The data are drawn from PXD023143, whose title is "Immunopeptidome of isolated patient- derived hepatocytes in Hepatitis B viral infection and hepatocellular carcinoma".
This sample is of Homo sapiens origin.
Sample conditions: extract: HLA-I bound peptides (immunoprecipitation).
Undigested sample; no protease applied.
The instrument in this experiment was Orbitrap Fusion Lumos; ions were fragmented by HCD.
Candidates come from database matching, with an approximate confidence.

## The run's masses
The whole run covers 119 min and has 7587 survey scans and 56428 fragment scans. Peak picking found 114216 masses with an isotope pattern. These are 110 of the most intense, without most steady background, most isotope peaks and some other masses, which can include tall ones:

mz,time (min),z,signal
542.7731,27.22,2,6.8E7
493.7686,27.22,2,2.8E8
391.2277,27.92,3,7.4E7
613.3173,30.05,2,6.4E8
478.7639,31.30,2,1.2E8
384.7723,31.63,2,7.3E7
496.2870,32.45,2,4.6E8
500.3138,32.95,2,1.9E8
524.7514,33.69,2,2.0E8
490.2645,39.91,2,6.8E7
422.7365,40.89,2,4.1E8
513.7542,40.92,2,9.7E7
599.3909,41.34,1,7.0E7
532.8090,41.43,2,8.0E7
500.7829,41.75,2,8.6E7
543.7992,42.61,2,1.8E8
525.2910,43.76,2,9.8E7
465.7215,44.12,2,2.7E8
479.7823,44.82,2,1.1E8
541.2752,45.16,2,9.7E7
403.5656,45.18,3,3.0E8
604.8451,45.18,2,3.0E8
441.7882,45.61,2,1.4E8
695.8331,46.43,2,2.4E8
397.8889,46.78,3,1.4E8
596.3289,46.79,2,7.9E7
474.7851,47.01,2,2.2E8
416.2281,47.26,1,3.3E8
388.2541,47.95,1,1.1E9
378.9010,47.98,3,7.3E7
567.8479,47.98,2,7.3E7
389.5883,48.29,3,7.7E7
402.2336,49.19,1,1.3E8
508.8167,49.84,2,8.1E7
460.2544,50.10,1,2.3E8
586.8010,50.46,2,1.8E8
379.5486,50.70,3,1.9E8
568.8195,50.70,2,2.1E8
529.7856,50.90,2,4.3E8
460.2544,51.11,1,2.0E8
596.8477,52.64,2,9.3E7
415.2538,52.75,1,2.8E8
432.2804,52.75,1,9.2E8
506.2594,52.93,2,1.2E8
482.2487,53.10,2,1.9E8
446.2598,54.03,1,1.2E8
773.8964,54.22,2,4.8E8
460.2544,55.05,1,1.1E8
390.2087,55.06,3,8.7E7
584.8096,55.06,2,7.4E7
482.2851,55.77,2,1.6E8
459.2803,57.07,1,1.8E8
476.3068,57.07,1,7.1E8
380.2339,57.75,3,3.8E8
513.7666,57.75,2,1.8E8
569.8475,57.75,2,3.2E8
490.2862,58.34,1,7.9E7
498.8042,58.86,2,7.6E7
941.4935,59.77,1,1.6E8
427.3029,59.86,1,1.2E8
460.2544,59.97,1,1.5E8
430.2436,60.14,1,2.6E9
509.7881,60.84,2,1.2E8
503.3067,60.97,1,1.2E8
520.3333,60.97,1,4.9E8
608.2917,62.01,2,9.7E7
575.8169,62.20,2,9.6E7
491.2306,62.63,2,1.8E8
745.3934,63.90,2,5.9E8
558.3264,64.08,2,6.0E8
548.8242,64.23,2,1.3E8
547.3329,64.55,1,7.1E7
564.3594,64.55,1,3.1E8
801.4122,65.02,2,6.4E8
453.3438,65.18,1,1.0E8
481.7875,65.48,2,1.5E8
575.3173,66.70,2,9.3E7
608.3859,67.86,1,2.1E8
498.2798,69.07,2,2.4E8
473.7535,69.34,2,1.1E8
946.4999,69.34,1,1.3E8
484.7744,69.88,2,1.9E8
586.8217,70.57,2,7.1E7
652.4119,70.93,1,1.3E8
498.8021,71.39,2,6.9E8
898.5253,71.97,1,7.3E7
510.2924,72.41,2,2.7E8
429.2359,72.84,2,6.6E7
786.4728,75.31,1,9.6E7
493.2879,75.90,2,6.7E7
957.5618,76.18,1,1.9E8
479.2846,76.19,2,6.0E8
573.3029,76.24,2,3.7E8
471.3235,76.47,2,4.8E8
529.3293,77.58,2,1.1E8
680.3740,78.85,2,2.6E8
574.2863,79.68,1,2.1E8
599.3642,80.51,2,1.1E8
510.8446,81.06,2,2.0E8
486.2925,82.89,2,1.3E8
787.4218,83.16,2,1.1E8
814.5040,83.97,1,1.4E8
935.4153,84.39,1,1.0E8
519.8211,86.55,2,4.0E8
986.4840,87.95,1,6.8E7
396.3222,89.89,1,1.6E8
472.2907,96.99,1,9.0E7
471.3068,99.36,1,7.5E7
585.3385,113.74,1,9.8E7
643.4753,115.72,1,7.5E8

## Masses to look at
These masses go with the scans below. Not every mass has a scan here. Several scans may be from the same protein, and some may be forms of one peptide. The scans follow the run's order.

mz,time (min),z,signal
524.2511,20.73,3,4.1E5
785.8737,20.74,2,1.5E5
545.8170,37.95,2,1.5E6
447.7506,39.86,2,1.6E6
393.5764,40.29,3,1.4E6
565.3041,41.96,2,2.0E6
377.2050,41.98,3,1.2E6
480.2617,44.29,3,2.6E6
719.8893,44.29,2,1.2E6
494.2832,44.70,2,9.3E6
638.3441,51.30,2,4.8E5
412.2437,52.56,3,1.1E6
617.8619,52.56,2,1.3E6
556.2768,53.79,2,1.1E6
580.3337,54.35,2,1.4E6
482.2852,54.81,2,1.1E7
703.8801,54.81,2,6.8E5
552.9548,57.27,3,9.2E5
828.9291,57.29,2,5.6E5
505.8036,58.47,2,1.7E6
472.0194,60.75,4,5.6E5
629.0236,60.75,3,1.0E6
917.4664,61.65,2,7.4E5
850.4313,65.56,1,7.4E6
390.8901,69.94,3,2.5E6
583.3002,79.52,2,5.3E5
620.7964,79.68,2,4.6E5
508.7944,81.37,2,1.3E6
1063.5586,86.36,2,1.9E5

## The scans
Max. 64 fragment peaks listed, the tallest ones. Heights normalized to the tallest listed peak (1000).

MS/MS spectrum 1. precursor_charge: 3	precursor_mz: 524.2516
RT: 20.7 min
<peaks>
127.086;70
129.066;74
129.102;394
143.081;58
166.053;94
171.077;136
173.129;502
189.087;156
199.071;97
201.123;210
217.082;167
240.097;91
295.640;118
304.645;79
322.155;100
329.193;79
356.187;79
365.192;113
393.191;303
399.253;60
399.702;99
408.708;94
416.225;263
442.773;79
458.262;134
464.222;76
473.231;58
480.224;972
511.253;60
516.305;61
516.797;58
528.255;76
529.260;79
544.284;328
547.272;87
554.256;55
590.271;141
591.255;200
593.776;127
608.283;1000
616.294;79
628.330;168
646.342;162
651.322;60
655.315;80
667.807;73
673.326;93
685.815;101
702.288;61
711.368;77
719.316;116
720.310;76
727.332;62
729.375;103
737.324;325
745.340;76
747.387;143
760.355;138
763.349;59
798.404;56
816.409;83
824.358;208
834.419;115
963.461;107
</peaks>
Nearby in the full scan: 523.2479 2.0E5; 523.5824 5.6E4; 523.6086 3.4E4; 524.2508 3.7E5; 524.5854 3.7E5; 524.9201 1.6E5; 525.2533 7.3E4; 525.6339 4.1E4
Peak annotations: 166.053 = y1 +M[+15.9949]; 322.155 = y2 +R; 393.191 = y3 +A; 480.224 = y4 +S; 608.283 = y5 +Q; 304.645 = y5++; 737.324 = y6 +E; 824.358 = y7 +S; 685.815 = y12++; 201.123 = b2 +SL; 458.262 = b4 +KE; 646.342 = b6 +ST; 747.387 = b7 +T; 834.419 = b8 +S; 963.461 = b9 +E; 329.193 = y3-CH4SO; 416.225 = y4-CH4SO; 544.284 = y5-CH4SO; 590.271 = y5-H2O; 591.255 = y5-NH3; 295.640 = y5-H2O++; 673.326 = y6-CH4SO; 719.316 = y6-H2O; 760.355 = y7-CH4SO; 628.330 = b6-H2O; 729.375 = b7-H2O; 365.192 = b7-H2O++; 816.409 = b8-H2O; 408.708 = b8-H2O++; 473.231 = b9-H2O++; 616.294 = b12-H2O++; 173.129 = a2; 171.077 = internal ST-H2O; 189.087 = internal ST; 199.071 = internal ES-H2O; 217.082 = internal ES
Candidate sequences:
  SLKESTTSEQSARM[+15.9949] (high, 99%)
From: ATP synthase F(1) complex subunit gamma, mitochondrial (ATP5F1C, P36542)

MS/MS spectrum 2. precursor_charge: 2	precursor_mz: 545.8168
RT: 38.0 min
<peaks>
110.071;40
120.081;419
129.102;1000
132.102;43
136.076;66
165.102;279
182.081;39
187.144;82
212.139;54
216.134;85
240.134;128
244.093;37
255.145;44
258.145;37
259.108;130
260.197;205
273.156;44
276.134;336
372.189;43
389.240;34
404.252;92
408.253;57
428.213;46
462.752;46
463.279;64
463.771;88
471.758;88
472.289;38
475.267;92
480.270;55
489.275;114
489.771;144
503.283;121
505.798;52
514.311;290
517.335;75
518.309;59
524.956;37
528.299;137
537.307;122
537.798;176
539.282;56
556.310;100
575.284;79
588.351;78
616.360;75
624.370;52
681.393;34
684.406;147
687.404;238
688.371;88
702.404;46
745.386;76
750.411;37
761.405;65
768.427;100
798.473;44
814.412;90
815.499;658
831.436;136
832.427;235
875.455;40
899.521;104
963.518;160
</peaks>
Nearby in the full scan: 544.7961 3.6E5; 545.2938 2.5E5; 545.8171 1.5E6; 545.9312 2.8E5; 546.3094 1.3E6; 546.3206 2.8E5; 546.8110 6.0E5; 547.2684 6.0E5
Peak annotations: 132.102 = y1 +L; 260.197 = y2 +K; 389.240 = y3 +E; 503.283 = y4 +N; 687.404 = y6 +AI; 815.499 = y7 +K; 408.253 = y7++; 276.134 = b2 +FQ; 475.267 = b4 +KA; 588.351 = b5 +I; 831.436 = b7 +NE; 480.270 = b8++ +K; 798.473 = y7-NH3; 463.279 = y8-H2O++; 463.771 = y8-NH3++; 259.108 = b2-NH3; 814.412 = b7-NH3; 471.758 = b8-NH3++; 537.307 = precursor-NH3++; 240.134 = internal EK-H2O; 244.093 = internal NE; 258.145 = internal EK; 372.189 = internal NEK; 428.213 = internal AINE; 120.081 = immonium F
Candidate sequences:
  FQKAINEKL (high, 99%)
From: Complement C4-B (C4B, P0C0L5) (or a close relative)
Likely co-fragmented peptide: KM[+15.9949]AEVIGSKL (2+, m/z 546.31): 404.252 = y4; 517.335 = y5; 575.284 = b5; 688.371 = b6; 832.427 = b8; 963.518 = y9

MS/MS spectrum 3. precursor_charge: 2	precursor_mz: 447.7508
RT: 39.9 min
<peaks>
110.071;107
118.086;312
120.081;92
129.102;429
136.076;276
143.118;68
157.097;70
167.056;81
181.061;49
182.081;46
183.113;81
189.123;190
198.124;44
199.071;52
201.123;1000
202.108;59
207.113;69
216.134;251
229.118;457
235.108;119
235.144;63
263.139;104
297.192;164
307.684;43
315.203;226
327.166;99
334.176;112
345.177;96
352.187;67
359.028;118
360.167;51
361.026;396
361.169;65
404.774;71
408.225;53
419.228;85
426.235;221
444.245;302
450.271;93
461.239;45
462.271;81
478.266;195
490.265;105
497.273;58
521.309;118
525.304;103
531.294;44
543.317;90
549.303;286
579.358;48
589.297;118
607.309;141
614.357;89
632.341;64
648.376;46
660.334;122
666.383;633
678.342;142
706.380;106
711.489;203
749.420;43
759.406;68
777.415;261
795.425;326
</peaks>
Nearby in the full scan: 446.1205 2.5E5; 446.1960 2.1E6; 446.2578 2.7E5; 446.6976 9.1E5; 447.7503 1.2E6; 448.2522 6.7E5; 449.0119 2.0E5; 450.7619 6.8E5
Peak annotations: 118.086 = y1 +V; 189.123 = y2 +A; 352.187 = y3 +Y; 666.383 = y6 +SKV; 795.425 = y7 +E; 229.118 = b2 +VE; 444.245 = b4 +SK; 543.317 = b5 +V; 706.380 = b6 +Y; 777.415 = b7 +A; 334.176 = y3-H2O; 648.376 = y6-H2O; 426.235 = b4-H2O; 525.304 = b5-H2O; 345.177 = b6-NH3++; 759.406 = b7-H2O; 201.123 = a2; 749.420 = a7; 198.124 = internal SK-H2O; 207.113 = internal YA-CO; 216.134 = internal SK; 235.108 = internal YA; 235.144 = internal VY-CO; 263.139 = internal VY; 297.192 = internal SKV-H2O; 315.203 = internal SKV; 462.271 = internal KVYA; 478.266 = internal SKVY; 136.076 = immonium Y
Candidate sequences:
  VESKVYAV (high, 99%)
From: Cleavage and polyadenylation specificity factor subunit 1 (CPSF1, Q10570)

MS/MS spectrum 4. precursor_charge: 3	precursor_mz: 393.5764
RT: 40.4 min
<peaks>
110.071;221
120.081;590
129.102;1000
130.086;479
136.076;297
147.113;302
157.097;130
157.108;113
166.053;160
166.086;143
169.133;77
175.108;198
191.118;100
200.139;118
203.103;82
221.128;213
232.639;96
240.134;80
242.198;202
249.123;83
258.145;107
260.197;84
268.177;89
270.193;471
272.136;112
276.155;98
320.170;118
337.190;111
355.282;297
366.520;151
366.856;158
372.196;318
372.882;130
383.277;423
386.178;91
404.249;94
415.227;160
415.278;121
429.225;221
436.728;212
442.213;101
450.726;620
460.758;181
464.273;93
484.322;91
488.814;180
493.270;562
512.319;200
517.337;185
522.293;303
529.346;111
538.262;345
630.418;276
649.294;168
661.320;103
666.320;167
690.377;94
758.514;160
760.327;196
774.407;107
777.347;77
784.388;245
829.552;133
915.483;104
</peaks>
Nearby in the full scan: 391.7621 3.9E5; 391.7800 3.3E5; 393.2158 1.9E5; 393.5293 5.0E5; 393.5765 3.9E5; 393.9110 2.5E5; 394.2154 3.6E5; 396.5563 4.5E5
Peak annotations: 147.113 = y1 +K; 276.155 = y2 +E; 404.249 = y3 +K; 517.337 = y4 +L; 630.418 = y5 +I; 758.514 = y6 +K; 829.552 = y7 +A; 415.278 = y7++; 488.814 = y8++ +F; 203.103 = b2 +TT; 129.102 = y1-H2O; 130.086 = y1-NH3; 258.145 = y2-H2O; 175.108 = a2; 120.081 = immonium F
Candidate sequences:
  TTFAKILKEK (high, 99%)
From: Arylsulfatase L (ARSL, P51690)

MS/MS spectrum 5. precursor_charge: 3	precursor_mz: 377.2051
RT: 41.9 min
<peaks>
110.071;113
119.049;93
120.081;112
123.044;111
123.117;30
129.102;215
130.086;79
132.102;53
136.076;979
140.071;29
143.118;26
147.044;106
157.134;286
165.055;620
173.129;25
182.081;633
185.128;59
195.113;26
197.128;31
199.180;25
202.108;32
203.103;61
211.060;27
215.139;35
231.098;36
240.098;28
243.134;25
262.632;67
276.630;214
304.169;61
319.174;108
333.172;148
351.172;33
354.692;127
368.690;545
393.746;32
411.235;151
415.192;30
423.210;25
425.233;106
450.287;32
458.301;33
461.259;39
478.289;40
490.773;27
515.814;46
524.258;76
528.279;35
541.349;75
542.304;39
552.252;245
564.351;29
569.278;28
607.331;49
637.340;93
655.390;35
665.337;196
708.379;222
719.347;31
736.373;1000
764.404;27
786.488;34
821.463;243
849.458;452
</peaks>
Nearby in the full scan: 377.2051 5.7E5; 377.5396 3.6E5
Peak annotations: 182.081 = y1 +Y; 185.128 = b2 +AI; 478.289 = b4 +HR; 607.331 = b5 +E; 304.169 = b5++; 736.373 = b6 +E; 368.690 = b6++; 849.458 = b7 +L; 425.233 = b7++; 461.259 = b4-NH3; 719.347 = b6-NH3; 157.134 = a2; 708.379 = a6; 821.463 = a7; 215.139 = internal EL-CO; 243.134 = internal EL; 415.192 = internal REE; 423.210 = internal HRE; 528.279 = internal REEL; 552.252 = internal HREE; 110.071 = immonium H; 136.076 = immonium Y
Candidate sequences:
  AIHREELVY (high, 99%)
From: Complement C4-B (C4B, P0C0L5) (or a close relative)

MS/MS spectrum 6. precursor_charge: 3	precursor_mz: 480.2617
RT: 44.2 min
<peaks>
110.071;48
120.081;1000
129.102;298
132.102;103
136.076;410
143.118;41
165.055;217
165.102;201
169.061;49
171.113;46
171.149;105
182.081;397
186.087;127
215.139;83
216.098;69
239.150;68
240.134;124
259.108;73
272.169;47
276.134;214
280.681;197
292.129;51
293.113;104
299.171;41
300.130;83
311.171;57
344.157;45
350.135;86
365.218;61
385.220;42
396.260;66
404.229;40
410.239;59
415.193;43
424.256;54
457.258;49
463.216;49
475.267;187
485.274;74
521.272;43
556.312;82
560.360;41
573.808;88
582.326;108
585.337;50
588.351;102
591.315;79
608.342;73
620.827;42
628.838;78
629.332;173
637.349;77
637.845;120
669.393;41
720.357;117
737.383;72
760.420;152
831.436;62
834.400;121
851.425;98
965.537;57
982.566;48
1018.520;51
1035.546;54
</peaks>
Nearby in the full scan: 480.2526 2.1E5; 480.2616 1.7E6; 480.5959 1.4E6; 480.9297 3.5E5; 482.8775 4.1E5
Against scan 2, this peptide measures about 348.14 Da heavier. Recurring here: scan 2's b2, b4, b5 and b7. Moved by the same mass, divided by the ion's charge: scan 2's y2 to 608.342 (y5 here), y3 to 737.383 (y6 here), y4 to 851.425 (y7 here), y6 to 1035.546 (y9 here), y7++ to 582.326 (y10++ here).
Peak annotations: 182.081 = y1 +Y; 608.342 = y5; 737.383 = y6 +E; 851.425 = y7 +N; 1035.546 = y9 +AI; 582.326 = y10++ +K; 276.134 = b2 +FQ; 404.229 = b3 +K; 475.267 = b4 +A; 588.351 = b5 +I; 831.436 = b7 +NE; 292.129 = y2-H2O; 293.113 = y2-NH3; 350.135 = y3-NH3; 463.216 = y4-NH3; 591.315 = y5-NH3; 720.357 = y6-NH3; 834.400 = y7-NH3; 1018.520 = y9-NH3; 573.808 = y10-NH3++; 637.349 = y11-H2O++; 637.845 = y11-NH3++; 259.108 = b2-NH3; 457.258 = b4-H2O; 556.312 = b10-H2O++; 560.360 = a5; 143.118 = internal LG-CO; 171.113 = internal LG; 186.087 = internal GQ; 299.171 = internal AIN; 485.274 = internal INEK; 120.081 = immonium F; 136.076 = immonium Y
Candidate sequences:
  FQKAINEKLGQY (high, 99%)
From: Complement C4-B (C4B, P0C0L5) (or a close relative)

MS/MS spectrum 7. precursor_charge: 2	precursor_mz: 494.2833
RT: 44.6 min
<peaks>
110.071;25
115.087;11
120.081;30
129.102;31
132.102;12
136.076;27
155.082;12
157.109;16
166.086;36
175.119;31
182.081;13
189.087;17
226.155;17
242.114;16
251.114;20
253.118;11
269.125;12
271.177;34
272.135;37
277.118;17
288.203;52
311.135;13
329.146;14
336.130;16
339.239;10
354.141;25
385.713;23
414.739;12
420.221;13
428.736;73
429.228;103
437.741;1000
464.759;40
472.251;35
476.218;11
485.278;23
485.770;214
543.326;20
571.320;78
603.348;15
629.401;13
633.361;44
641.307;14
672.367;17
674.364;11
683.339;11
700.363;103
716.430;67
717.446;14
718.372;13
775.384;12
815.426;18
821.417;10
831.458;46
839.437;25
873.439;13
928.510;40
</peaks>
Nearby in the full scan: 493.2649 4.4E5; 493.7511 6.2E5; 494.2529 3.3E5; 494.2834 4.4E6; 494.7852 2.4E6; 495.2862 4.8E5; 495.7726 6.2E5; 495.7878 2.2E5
Peak annotations: 132.102 = y1 +L; 288.203 = y2 +R; 629.401 = y5 +LVE; 716.430 = y6 +S; 831.458 = y7 +D; 272.135 = b2 +RD; 472.251 = b4 +SL; 571.320 = b5 +V; 700.363 = b6 +E; 428.736 = b7++ +R; 271.177 = y2-NH3; 683.339 = b6-NH3; 839.437 = b7-NH3; 420.221 = b7-NH3++; 543.326 = a5; 672.367 = a6; 485.278 = precursor-H2O++; 485.770 = precursor-NH3++
Candidate sequences:
  RDSLVERL (high, 99%)
From: Outer dense fiber protein 2 (ODF2, Q5BJF6)

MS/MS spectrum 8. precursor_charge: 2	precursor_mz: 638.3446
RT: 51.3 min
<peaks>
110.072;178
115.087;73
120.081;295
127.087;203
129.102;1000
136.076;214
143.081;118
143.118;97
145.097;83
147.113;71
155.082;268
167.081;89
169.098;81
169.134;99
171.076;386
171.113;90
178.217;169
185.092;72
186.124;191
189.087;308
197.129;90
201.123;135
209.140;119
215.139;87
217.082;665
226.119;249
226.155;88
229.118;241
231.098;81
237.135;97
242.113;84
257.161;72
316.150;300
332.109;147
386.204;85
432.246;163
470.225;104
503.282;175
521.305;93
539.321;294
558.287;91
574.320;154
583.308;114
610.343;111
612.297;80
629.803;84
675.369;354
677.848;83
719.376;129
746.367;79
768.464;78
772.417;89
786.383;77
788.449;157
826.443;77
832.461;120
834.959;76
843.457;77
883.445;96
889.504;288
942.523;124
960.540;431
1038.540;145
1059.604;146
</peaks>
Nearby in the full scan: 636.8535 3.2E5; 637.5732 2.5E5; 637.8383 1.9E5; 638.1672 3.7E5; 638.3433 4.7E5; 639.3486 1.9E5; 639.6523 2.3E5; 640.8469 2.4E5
Peak annotations: 432.246 = y4; 503.282 = y5 +A; 574.320 = y6 +A; 675.369 = y7 +T; 788.449 = y8 +L; 889.504 = y9 +T; 960.540 = y10 +A; 1059.604 = y11 +V; 217.082 = b2 +SE; 316.150 = b3 +V; 229.118 = y2-H2O; 942.523 = y10-H2O; 521.305 = y11-H2O++; 470.225 = b5-H2O; 583.308 = b6-H2O; 883.445 = b10-H2O; 189.087 = a2; 257.161 = internal AGK; 386.204 = internal AGKE
Candidate sequences:
  SEVATLTAAGKEV (high, 99%)
From: ATP synthase F(1) complex subunit gamma, mitochondrial (ATP5F1C, P36542)

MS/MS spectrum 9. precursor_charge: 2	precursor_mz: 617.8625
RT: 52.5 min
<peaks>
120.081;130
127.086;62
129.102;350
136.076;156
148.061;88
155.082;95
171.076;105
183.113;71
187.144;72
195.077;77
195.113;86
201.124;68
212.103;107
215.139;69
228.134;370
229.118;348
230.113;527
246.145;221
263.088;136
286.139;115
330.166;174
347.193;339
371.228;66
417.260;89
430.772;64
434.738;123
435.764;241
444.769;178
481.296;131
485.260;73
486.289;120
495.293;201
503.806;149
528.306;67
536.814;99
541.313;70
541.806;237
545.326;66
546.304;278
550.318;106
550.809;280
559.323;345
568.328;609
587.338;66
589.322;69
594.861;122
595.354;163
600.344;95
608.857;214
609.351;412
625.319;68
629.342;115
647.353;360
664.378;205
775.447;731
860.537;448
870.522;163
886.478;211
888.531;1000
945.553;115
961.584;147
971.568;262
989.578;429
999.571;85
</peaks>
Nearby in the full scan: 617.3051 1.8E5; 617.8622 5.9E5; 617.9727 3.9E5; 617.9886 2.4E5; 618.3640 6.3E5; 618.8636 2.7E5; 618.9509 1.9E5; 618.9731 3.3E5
Peak annotations: 246.145 = y2 +QV; 347.193 = y3 +T; 417.260 = b3 +RLF; 546.304 = b4 +E; 647.353 = b5 +T; 775.447 = b6 +K; 888.531 = b7 +I; 444.769 = b7++; 989.578 = b8 +T; 495.293 = b8++; 559.323 = b9++ +Q; 228.134 = y2-H2O; 229.118 = y2-NH3; 330.166 = y3-NH3; 629.342 = b5-H2O; 870.522 = b7-H2O; 435.764 = b7-H2O++; 971.568 = b8-H2O; 486.289 = b8-H2O++; 550.318 = b9-H2O++; 550.809 = b9-NH3++; 860.537 = a7; 961.584 = a8; 608.857 = precursor-H2O++; 609.351 = precursor-NH3++; 187.144 = internal IT-CO; 212.103 = internal TQ-H2O; 215.139 = internal IT; 230.113 = internal TQ; 120.081 = immonium F
Candidate sequences:
  RLFETKITQV (high, 99%)
From: Complement C4-B (C4B, P0C0L5) (or a close relative)

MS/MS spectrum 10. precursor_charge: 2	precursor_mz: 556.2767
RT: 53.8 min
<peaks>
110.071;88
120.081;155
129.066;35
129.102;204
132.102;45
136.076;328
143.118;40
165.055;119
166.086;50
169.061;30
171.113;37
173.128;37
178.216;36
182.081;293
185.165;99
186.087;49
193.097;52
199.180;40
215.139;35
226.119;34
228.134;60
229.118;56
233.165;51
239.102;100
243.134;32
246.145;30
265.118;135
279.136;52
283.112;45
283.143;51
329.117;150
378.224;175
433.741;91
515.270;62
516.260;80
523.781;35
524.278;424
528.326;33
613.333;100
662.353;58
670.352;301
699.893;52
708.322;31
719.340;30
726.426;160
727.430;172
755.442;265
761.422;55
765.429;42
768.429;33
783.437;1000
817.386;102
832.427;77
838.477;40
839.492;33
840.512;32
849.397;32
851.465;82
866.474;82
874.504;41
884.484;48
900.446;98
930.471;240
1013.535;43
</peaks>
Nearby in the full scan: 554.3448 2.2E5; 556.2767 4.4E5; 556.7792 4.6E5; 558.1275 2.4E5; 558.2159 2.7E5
Peak annotations: 182.081 = y1 +Y; 329.117 = y2 +M[+15.9949]; 613.333 = b5; 670.352 = b6 +G; 783.437 = b7 +L; 930.471 = b8 +M[+15.9949]; 265.118 = y2-CH4SO; 765.429 = b7-H2O; 866.474 = b8-CH4SO; 199.180 = a2; 755.442 = a7; 524.278 = precursor-CH4SO++; 136.076 = immonium Y
Candidate sequences:
  LLRDDGLM[+15.9949]Y (high, 99%)
From: Arylacetamide deacetylase (AADAC, P22760) (or a close relative)

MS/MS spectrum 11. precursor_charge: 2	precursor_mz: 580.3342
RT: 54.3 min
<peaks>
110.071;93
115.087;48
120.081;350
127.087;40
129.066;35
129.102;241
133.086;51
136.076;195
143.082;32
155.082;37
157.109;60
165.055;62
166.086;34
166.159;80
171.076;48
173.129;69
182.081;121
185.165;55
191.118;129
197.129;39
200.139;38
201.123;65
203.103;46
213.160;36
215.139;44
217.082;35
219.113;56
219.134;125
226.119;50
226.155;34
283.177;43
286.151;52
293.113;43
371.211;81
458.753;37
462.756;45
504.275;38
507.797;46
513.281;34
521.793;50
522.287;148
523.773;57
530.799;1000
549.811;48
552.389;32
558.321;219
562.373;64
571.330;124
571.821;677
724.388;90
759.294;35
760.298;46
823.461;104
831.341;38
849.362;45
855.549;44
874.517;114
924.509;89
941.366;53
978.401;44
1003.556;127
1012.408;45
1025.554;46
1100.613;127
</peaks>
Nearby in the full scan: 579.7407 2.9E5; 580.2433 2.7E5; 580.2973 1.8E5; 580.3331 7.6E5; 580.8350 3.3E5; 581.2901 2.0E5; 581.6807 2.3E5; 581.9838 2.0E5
Peak annotations: 219.134 = y2 +TV; 874.517 = y7; 1003.556 = y8 +E; 286.151 = b2 +RE; 371.211 = b5++ +WLR; 521.793 = b8++ +VTT; 201.123 = y2-H2O; 558.321 = y5-NH3; 724.388 = b5-NH3; 823.461 = b6-NH3; 924.509 = b7-NH3; 462.756 = b7-NH3++; 1025.554 = b8-NH3; 513.281 = b8-NH3++; 571.330 = precursor-H2O++; 571.821 = precursor-NH3++
Candidate sequences:
  REWLRVTTV (high, 99%)
From: Cysteine-rich secretory protein LCCL domain-containing 1 (CRISPLD1, Q9H336)

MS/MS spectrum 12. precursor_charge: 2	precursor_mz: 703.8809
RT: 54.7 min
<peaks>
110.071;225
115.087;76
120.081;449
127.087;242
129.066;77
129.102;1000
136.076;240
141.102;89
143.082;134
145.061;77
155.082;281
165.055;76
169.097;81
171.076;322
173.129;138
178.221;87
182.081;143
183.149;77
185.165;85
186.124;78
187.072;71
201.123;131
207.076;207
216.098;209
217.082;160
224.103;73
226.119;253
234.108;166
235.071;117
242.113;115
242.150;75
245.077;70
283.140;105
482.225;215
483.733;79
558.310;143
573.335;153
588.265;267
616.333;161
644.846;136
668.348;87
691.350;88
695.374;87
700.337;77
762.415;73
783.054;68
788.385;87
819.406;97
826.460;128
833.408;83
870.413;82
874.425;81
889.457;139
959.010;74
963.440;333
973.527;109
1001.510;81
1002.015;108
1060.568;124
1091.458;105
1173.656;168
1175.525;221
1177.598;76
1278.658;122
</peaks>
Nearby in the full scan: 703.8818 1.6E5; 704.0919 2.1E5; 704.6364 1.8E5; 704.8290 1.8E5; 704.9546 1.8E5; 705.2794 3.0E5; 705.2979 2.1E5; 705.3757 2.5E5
Peak annotations: 234.108 = y2 +NT; 1177.598 = y10; 1278.658 = y11 +T; 616.333 = b5; 826.460 = b7 +PI; 973.527 = b8 +F; 1060.568 = b9 +S; 1173.656 = b10 +L; 216.098 = y2-H2O; 217.082 = y2-NH3; 695.374 = precursor-NH3++; 120.081 = immonium F
Candidate sequences:
  KTEEKPIFSLNT (high, 99%)
From: ATP synthase F(1) complex subunit gamma, mitochondrial (ATP5F1C, P36542)

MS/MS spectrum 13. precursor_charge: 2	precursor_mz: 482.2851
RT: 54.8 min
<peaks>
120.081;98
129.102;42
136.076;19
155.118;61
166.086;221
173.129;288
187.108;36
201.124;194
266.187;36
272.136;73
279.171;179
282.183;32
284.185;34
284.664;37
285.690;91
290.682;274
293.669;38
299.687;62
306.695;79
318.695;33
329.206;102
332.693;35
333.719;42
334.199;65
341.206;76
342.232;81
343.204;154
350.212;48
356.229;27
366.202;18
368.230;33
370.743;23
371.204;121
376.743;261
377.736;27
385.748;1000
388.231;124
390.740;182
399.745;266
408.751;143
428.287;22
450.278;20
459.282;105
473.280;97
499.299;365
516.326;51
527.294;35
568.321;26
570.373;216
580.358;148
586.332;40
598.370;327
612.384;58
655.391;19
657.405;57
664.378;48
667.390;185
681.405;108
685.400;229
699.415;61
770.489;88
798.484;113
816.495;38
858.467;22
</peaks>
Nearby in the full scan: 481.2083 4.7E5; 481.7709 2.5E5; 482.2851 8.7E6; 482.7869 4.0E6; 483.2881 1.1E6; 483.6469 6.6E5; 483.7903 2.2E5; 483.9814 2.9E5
Peak annotations: 166.086 = y1 +F; 279.171 = y2 +L; 366.202 = y3 +S; 272.136 = b2 +RD; 371.204 = b3 +V; 499.299 = b4 +K; 598.370 = b5 +V; 299.687 = b5++; 685.400 = b6 +S; 343.204 = b6++; 798.484 = b7 +L; 399.745 = b7++; 580.358 = b5-H2O; 290.682 = b5-H2O++; 667.390 = b6-H2O; 334.199 = b6-H2O++; 390.740 = b7-H2O++; 570.373 = a5; 657.405 = a6; 770.489 = a7; 473.280 = precursor-H2O++; 173.129 = internal SL-CO; 187.108 = internal VS; 201.124 = internal SL; 428.287 = internal KVSL; 120.081 = immonium F
Candidate sequences:
  RDVKVSLF (high, 98%)
From: Transmembrane protein 14A (TMEM14A, Q9Y6G1)

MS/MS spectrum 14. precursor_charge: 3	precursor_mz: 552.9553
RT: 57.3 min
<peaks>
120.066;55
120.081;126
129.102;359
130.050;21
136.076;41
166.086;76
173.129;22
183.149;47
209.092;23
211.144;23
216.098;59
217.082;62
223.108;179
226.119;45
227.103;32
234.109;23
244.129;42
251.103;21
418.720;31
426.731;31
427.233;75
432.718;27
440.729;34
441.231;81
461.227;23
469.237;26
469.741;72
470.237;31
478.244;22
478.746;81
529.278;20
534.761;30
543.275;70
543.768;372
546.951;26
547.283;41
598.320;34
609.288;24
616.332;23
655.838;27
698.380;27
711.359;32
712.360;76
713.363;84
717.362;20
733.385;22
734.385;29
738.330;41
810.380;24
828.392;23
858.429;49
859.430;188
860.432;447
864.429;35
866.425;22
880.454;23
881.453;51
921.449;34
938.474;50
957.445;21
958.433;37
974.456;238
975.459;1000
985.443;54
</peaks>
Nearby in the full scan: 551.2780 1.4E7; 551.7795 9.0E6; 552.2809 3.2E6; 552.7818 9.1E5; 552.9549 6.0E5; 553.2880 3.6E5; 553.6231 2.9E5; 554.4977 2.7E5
Peak annotations: 120.066 = y1 +T; 234.109 = y2 +N; 251.103 = b2 +SY; 609.288 = b5 +KTE; 738.330 = b6 +E; 866.425 = b7 +K; 655.838 = b11++; 216.098 = y2-H2O; 217.082 = y2-NH3; 223.108 = a2; 546.951 = precursor-H2O+++; 547.283 = precursor-NH3+++; 120.081 = immonium F; 136.076 = immonium Y
Candidate sequences:
  SYKTEEKPIFSLNT (fairly high, 90%)
From: ATP synthase F(1) complex subunit gamma, mitochondrial (ATP5F1C, P36542)

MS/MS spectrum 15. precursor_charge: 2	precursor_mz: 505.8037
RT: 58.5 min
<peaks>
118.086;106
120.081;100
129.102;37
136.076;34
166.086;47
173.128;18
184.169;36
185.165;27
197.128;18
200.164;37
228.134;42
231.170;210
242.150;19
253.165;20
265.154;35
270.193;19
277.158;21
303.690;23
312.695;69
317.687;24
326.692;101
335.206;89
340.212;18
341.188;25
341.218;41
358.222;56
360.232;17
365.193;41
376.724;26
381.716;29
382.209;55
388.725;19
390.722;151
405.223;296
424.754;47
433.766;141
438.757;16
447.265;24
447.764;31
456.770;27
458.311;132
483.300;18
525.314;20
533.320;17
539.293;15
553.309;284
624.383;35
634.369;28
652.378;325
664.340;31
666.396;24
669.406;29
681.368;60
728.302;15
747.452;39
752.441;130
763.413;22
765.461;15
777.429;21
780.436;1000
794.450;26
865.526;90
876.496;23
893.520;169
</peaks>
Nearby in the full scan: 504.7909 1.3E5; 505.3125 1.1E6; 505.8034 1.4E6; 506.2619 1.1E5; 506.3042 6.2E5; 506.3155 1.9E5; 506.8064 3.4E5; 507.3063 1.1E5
Peak annotations: 118.086 = y1 +V; 231.170 = y2 +L; 270.193 = b2 +LR; 553.309 = b5 +GPE; 277.158 = b5++; 652.378 = b6 +V; 326.692 = b6++; 780.436 = b7 +Q; 390.722 = b7++; 893.520 = b8 +L; 447.265 = b8++; 341.218 = y3-H2O; 253.165 = b2-NH3; 634.369 = b6-H2O; 317.687 = b6-H2O++; 763.413 = b7-NH3; 381.716 = b7-H2O++; 382.209 = b7-NH3++; 876.496 = b8-NH3; 525.314 = a5; 624.383 = a6; 752.441 = a7; 865.526 = a8; 228.134 = internal VQ; 242.150 = internal QL
Candidate sequences:
  LRGPEVQLV (high, 99%)
From: Complement C4-B (C4B, P0C0L5) (or a close relative)

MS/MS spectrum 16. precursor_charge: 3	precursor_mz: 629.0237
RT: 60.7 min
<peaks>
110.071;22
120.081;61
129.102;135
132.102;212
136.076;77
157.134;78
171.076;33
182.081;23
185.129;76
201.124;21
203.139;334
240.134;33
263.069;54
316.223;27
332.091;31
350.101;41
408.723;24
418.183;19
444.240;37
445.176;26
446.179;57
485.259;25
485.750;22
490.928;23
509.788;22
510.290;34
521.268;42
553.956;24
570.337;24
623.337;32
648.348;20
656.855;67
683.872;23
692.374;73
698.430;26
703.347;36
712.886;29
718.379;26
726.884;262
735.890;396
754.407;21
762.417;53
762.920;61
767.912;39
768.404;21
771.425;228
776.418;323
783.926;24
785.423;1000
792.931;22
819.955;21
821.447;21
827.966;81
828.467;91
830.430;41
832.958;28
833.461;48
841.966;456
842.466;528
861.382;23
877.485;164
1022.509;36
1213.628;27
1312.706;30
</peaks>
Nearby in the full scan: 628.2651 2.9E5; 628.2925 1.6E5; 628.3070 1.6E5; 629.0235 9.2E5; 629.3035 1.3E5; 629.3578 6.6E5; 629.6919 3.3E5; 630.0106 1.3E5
Peak annotations: 132.102 = y1 +L; 203.139 = y2 +A; 316.223 = y3 +I; 510.290 = y15+++; 570.337 = b5; 698.430 = b6 +K; 1312.706 = b12; 656.855 = b12++; 692.374 = b13++ +A; 735.890 = b14++ +S; 785.423 = b15++ +V; 841.966 = b16++ +I; 877.485 = b17++ +A; 185.129 = y2-H2O; 240.134 = b2-H2O; 648.348 = b12-NH3++; 726.884 = b14-H2O++; 776.418 = b15-H2O++; 832.958 = b16-H2O++; 120.081 = immonium F; 833.461 = b16-H2O++ isotope; 842.466 = b16++ isotope
Candidate sequences:
  KEVGRKPPTFGDASVIAL (fairly high, 90%)
From: ATP synthase F(1) complex subunit gamma, mitochondrial (ATP5F1C, P36542)

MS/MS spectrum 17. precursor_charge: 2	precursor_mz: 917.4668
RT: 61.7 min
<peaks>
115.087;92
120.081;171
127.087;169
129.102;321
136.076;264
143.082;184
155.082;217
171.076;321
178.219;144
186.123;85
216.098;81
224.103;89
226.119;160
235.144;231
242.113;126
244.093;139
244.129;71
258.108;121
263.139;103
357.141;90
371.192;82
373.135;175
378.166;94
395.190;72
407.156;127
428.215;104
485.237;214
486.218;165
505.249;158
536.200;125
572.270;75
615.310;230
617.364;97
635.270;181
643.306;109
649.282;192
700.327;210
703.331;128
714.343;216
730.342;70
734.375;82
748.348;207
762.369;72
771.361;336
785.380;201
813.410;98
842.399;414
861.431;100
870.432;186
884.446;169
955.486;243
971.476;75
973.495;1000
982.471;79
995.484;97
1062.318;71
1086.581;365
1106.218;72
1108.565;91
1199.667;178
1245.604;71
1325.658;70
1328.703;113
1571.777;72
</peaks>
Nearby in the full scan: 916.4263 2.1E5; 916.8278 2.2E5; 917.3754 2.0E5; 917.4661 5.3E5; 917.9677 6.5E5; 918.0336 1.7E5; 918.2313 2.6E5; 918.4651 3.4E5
Peak annotations: 617.364 = y6; 973.495 = y10; 1086.581 = y11 +L; 1199.667 = y12 +L; 1328.703 = y13 +E; 1571.777 = y15 +DQ; 263.139 = b2 +VY; 378.166 = b3 +D; 635.270 = b5 +QE; 748.348 = b6 +L; 861.431 = b7 +L; 955.486 = y10-H2O; 730.342 = b6-H2O; 235.144 = a2; 224.103 = internal GPS-H2O; 242.113 = internal GPS; 357.141 = internal GPSD; 371.192 = internal QEL; 373.135 = internal DQE; 407.156 = internal YDQ; 428.215 = internal PSDK; 486.218 = internal DQEL; 536.200 = internal YDQE; 643.306 = internal PSDKSQ; 136.076 = immonium Y
Candidate sequences:
  VYDQELLGPSDKSQAAL (fairly high, 90%)
From: MICOS complex subunit MIC13 (MICOS13, Q5XKP0)

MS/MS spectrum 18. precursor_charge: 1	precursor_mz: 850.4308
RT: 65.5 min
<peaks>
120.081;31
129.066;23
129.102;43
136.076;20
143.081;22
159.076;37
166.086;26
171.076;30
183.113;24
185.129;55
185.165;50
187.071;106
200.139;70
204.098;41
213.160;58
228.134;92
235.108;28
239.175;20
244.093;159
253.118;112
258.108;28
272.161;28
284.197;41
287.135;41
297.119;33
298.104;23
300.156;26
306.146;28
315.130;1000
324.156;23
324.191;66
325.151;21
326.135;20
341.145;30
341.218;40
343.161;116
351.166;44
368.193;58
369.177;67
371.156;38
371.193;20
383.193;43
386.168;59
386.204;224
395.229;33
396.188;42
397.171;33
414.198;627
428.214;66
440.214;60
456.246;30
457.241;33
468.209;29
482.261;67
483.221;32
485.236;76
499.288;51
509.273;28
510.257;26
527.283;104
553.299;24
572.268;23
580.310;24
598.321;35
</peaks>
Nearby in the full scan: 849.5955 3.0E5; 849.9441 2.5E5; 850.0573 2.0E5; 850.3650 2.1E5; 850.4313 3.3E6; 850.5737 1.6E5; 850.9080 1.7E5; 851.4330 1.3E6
Peak annotations: 166.086 = y1 +F; 253.118 = y2 +S; 324.156 = y3 +A; 187.071 = b2 +AD; 315.130 = b3 +Q; 414.198 = b4 +V; 527.283 = b5 +I; 598.321 = b6 +A; 235.108 = y2-H2O; 306.146 = y3-H2O; 396.188 = b4-H2O; 397.171 = b4-NH3; 509.273 = b5-H2O; 510.257 = b5-NH3; 580.310 = b6-H2O; 159.076 = a2; 287.135 = a3; 386.204 = a4; 499.288 = a5; 185.129 = internal IA; 185.165 = internal VI-CO; 200.139 = internal QV-CO; 213.160 = internal VI; 228.134 = internal QV; 244.093 = internal DQ; 272.161 = internal IAS; 284.197 = internal VIA; 341.218 = internal QVI; 343.161 = internal DQV; 456.246 = internal DQVI; 120.081 = immonium F
Candidate sequences:
  ADQVIASF (low, 55%)
  QDAVIASF (very low, 25%)
  GEQVLASF (very low, 5%)

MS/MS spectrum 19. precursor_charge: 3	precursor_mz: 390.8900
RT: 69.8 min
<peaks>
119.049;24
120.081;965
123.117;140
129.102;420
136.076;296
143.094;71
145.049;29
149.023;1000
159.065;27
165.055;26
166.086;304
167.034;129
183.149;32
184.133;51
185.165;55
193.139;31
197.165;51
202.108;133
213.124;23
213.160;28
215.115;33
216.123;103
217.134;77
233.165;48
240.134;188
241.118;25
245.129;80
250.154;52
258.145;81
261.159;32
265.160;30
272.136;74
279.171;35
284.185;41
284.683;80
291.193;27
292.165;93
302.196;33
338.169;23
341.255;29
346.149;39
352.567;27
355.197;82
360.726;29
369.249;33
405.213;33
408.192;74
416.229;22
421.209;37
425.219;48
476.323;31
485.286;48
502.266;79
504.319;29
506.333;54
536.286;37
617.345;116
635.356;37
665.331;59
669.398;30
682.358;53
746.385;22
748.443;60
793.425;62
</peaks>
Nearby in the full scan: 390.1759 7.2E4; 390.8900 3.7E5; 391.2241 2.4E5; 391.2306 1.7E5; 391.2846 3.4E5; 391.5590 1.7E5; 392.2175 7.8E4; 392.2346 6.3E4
Peak annotations: 166.086 = y1 +F; 279.171 = y2 +L; 506.333 = y4 +KV; 669.398 = y5 +Y; 258.145 = b2 +KE; 355.197 = b3 +P; 502.266 = b4 +F; 665.331 = b5 +Y; 793.425 = b6 +K; 261.159 = y2-H2O; 240.134 = b2-H2O; 241.118 = b2-NH3; 338.169 = b3-NH3; 341.255 = internal KVL; 408.192 = internal PFY; 504.319 = internal YKVL; 536.286 = internal PFYK; 635.356 = internal PFYKV; 748.443 = internal PFYKVL; 120.081 = immonium F; 136.076 = immonium Y
Candidate sequences:
  KEPFYKVLF (high, 99%)
From: WD repeat-containing protein 72 (WDR72, Q3MJ13)

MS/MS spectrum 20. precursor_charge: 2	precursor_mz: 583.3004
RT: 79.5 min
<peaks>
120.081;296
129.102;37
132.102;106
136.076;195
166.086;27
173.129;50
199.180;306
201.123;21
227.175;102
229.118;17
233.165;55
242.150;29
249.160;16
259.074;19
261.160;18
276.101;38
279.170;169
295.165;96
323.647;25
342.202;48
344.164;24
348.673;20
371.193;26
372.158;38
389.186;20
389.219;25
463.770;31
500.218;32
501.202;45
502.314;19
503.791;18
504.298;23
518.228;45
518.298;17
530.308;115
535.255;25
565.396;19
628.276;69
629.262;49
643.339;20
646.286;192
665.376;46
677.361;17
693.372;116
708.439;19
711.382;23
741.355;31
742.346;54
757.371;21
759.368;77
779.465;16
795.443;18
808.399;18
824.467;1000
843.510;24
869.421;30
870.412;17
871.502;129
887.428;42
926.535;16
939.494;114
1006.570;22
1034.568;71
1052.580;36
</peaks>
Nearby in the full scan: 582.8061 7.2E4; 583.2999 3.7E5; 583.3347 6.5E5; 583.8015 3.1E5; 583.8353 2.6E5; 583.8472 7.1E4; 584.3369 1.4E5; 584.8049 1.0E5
Peak annotations: 132.102 = y1 +I; 279.170 = y2 +F; 276.101 = b2 +QM[+15.9949]; 389.186 = b3 +I; 518.228 = b4 +E; 646.286 = b5 +Q; 759.368 = b6 +I; 887.428 = b7 +Q; 261.160 = y2-H2O; 389.219 = y3-H2O; 259.074 = b2-NH3; 372.158 = b3-NH3; 500.218 = b4-H2O; 501.202 = b4-NH3; 628.276 = b5-H2O; 629.262 = b5-NH3; 741.355 = b6-H2O; 742.346 = b6-NH3; 869.421 = b7-H2O; 371.193 = internal IEQ; 120.081 = immonium F
Candidate sequences:
  QM[+15.9949]IEQIQFI (high, 99%)
From: Hepatocyte nuclear factor 4-alpha (HNF4A, P41235)
Likely co-fragmented peptide: LLDPRIYYI (2+, m/z 583.33): 227.175 = b2; 295.165 = y2; 342.202 = b3; 708.439 = b6; 824.467 = y6; 871.502 = b7; 939.494 = y7; 1034.568 = b8; 1052.580 = y8

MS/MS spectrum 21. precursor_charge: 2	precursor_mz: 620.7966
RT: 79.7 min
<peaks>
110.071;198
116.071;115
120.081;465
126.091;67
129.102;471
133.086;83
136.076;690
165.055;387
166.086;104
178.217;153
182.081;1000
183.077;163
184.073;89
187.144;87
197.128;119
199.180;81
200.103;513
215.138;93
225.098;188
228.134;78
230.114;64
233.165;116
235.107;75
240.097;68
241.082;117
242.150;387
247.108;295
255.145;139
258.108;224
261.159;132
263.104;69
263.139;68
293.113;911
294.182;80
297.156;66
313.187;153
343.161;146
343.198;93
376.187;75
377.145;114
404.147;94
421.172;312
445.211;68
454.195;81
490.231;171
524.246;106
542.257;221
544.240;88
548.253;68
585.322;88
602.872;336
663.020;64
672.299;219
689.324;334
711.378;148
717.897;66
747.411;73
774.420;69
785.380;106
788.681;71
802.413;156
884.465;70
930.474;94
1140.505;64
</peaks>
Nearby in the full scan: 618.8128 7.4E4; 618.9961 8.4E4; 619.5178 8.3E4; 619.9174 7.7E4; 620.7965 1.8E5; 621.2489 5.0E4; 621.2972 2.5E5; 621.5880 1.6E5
Peak annotations: 182.081 = y1 +Y; 200.103 = b2 +AQ; 313.187 = b3 +L; 542.257 = b5 +ND; 689.324 = b6 +F; 802.413 = b7 +L; 930.474 = b8 +Q; 293.113 = y2-H2O; 421.172 = y3-H2O; 183.077 = b2-NH3; 524.246 = b5-H2O; 672.299 = b6-NH3; 785.380 = b7-NH3; 774.420 = a7; 228.134 = internal LN; 230.114 = internal QE-CO; 233.165 = internal FL-CO; 235.107 = internal DF-CO; 240.097 = internal QE-H2O; 242.150 = internal QL; 258.108 = internal QE; 261.159 = internal FL; 263.104 = internal DF; 343.161 = internal LND; 376.187 = internal DFL; 377.145 = internal NDF; 490.231 = internal LNDF; 120.081 = immonium F; 136.076 = immonium Y
Candidate sequences:
  AQLNDFLQEY (high, 99%)
From: Complement C4-B (C4B, P0C0L5) (or a close relative)

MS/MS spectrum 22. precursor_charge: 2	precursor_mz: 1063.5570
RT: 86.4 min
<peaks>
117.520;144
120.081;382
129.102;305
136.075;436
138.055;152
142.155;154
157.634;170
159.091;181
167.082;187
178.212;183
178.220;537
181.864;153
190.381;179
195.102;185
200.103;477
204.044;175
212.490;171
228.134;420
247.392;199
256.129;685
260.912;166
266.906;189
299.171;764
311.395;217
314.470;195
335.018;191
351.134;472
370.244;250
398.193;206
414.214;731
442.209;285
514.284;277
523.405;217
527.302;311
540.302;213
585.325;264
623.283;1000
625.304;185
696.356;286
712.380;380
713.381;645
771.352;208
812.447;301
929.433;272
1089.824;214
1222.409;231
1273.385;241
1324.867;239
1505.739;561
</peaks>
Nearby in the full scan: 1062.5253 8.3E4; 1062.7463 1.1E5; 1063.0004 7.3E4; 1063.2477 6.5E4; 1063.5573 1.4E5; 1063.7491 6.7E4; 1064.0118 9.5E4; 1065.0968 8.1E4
Peak annotations: no ion series assigned
Candidate sequences: no confident match

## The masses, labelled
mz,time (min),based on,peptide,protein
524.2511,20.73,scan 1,SLKESTTSEQSARM[+15.9949],ATP5F1C
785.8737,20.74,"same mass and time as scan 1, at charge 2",SLKESTTSEQSARM[+15.9949],ATP5F1C
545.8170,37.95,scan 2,FQKAINEKL,C4B (or a close relative)
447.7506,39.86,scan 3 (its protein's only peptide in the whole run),VESKVYAV,CPSF1 (rests on one peptide)
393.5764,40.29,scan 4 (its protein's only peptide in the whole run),TTFAKILKEK,ARSL (rests on one peptide)
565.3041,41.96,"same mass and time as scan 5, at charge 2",AIHREELVY,C4B (or a close relative)
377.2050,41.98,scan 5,AIHREELVY,C4B (or a close relative)
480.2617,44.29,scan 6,FQKAINEKLGQY,C4B (or a close relative)
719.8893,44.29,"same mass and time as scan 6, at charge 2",FQKAINEKLGQY,C4B (or a close relative)
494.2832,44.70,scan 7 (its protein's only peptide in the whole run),RDSLVERL,ODF2 (rests on one peptide)
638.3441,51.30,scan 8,SEVATLTAAGKEV,ATP5F1C
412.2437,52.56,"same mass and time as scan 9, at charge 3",RLFETKITQV,C4B (or a close relative)
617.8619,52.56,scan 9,RLFETKITQV,C4B (or a close relative)
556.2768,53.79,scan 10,LLRDDGLM[+15.9949]Y,AADAC (or a close relative)
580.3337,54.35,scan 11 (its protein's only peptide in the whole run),REWLRVTTV,CRISPLD1 (rests on one peptide)
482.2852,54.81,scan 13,RDVKVSLF,TMEM14A
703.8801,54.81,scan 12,KTEEKPIFSLNT,ATP5F1C
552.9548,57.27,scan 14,SYKTEEKPIFSLNT,ATP5F1C
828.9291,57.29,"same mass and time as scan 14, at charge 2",SYKTEEKPIFSLNT,ATP5F1C
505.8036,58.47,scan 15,LRGPEVQLV,C4B (or a close relative)
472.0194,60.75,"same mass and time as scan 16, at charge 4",KEVGRKPPTFGDASVIAL,ATP5F1C
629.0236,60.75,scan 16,KEVGRKPPTFGDASVIAL,ATP5F1C
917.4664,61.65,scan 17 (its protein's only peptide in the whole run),VYDQELLGPSDKSQAAL,MICOS13 (rests on one peptide)
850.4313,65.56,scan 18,ADQVIASF (uncertain),-
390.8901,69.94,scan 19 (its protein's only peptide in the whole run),KEPFYKVLF,WDR72 (rests on one peptide)
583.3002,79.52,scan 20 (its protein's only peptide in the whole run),QM[+15.9949]IEQIQFI,HNF4A (rests on one peptide)
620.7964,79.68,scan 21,AQLNDFLQEY,C4B (or a close relative)
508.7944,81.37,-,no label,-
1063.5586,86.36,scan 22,no label,-

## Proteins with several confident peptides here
- Scans 1, 8, 12, 14 and 16: 5 peptides of ATP synthase F(1) complex subunit gamma, mitochondrial (ATP5F1C, P36542). These scans cover residues 116-128, 154-171, 195-208 and 241-254 of its 298 residues.
- Scans 2, 5, 6, 9, 15 and 21: 6 peptides of Complement C4-B (C4B, P0C0L5). These scans cover residues 103-111, 683-694, 938-946, 1641-1650 and 1728-1737 of its 1744 residues. Each could also come from a close relative.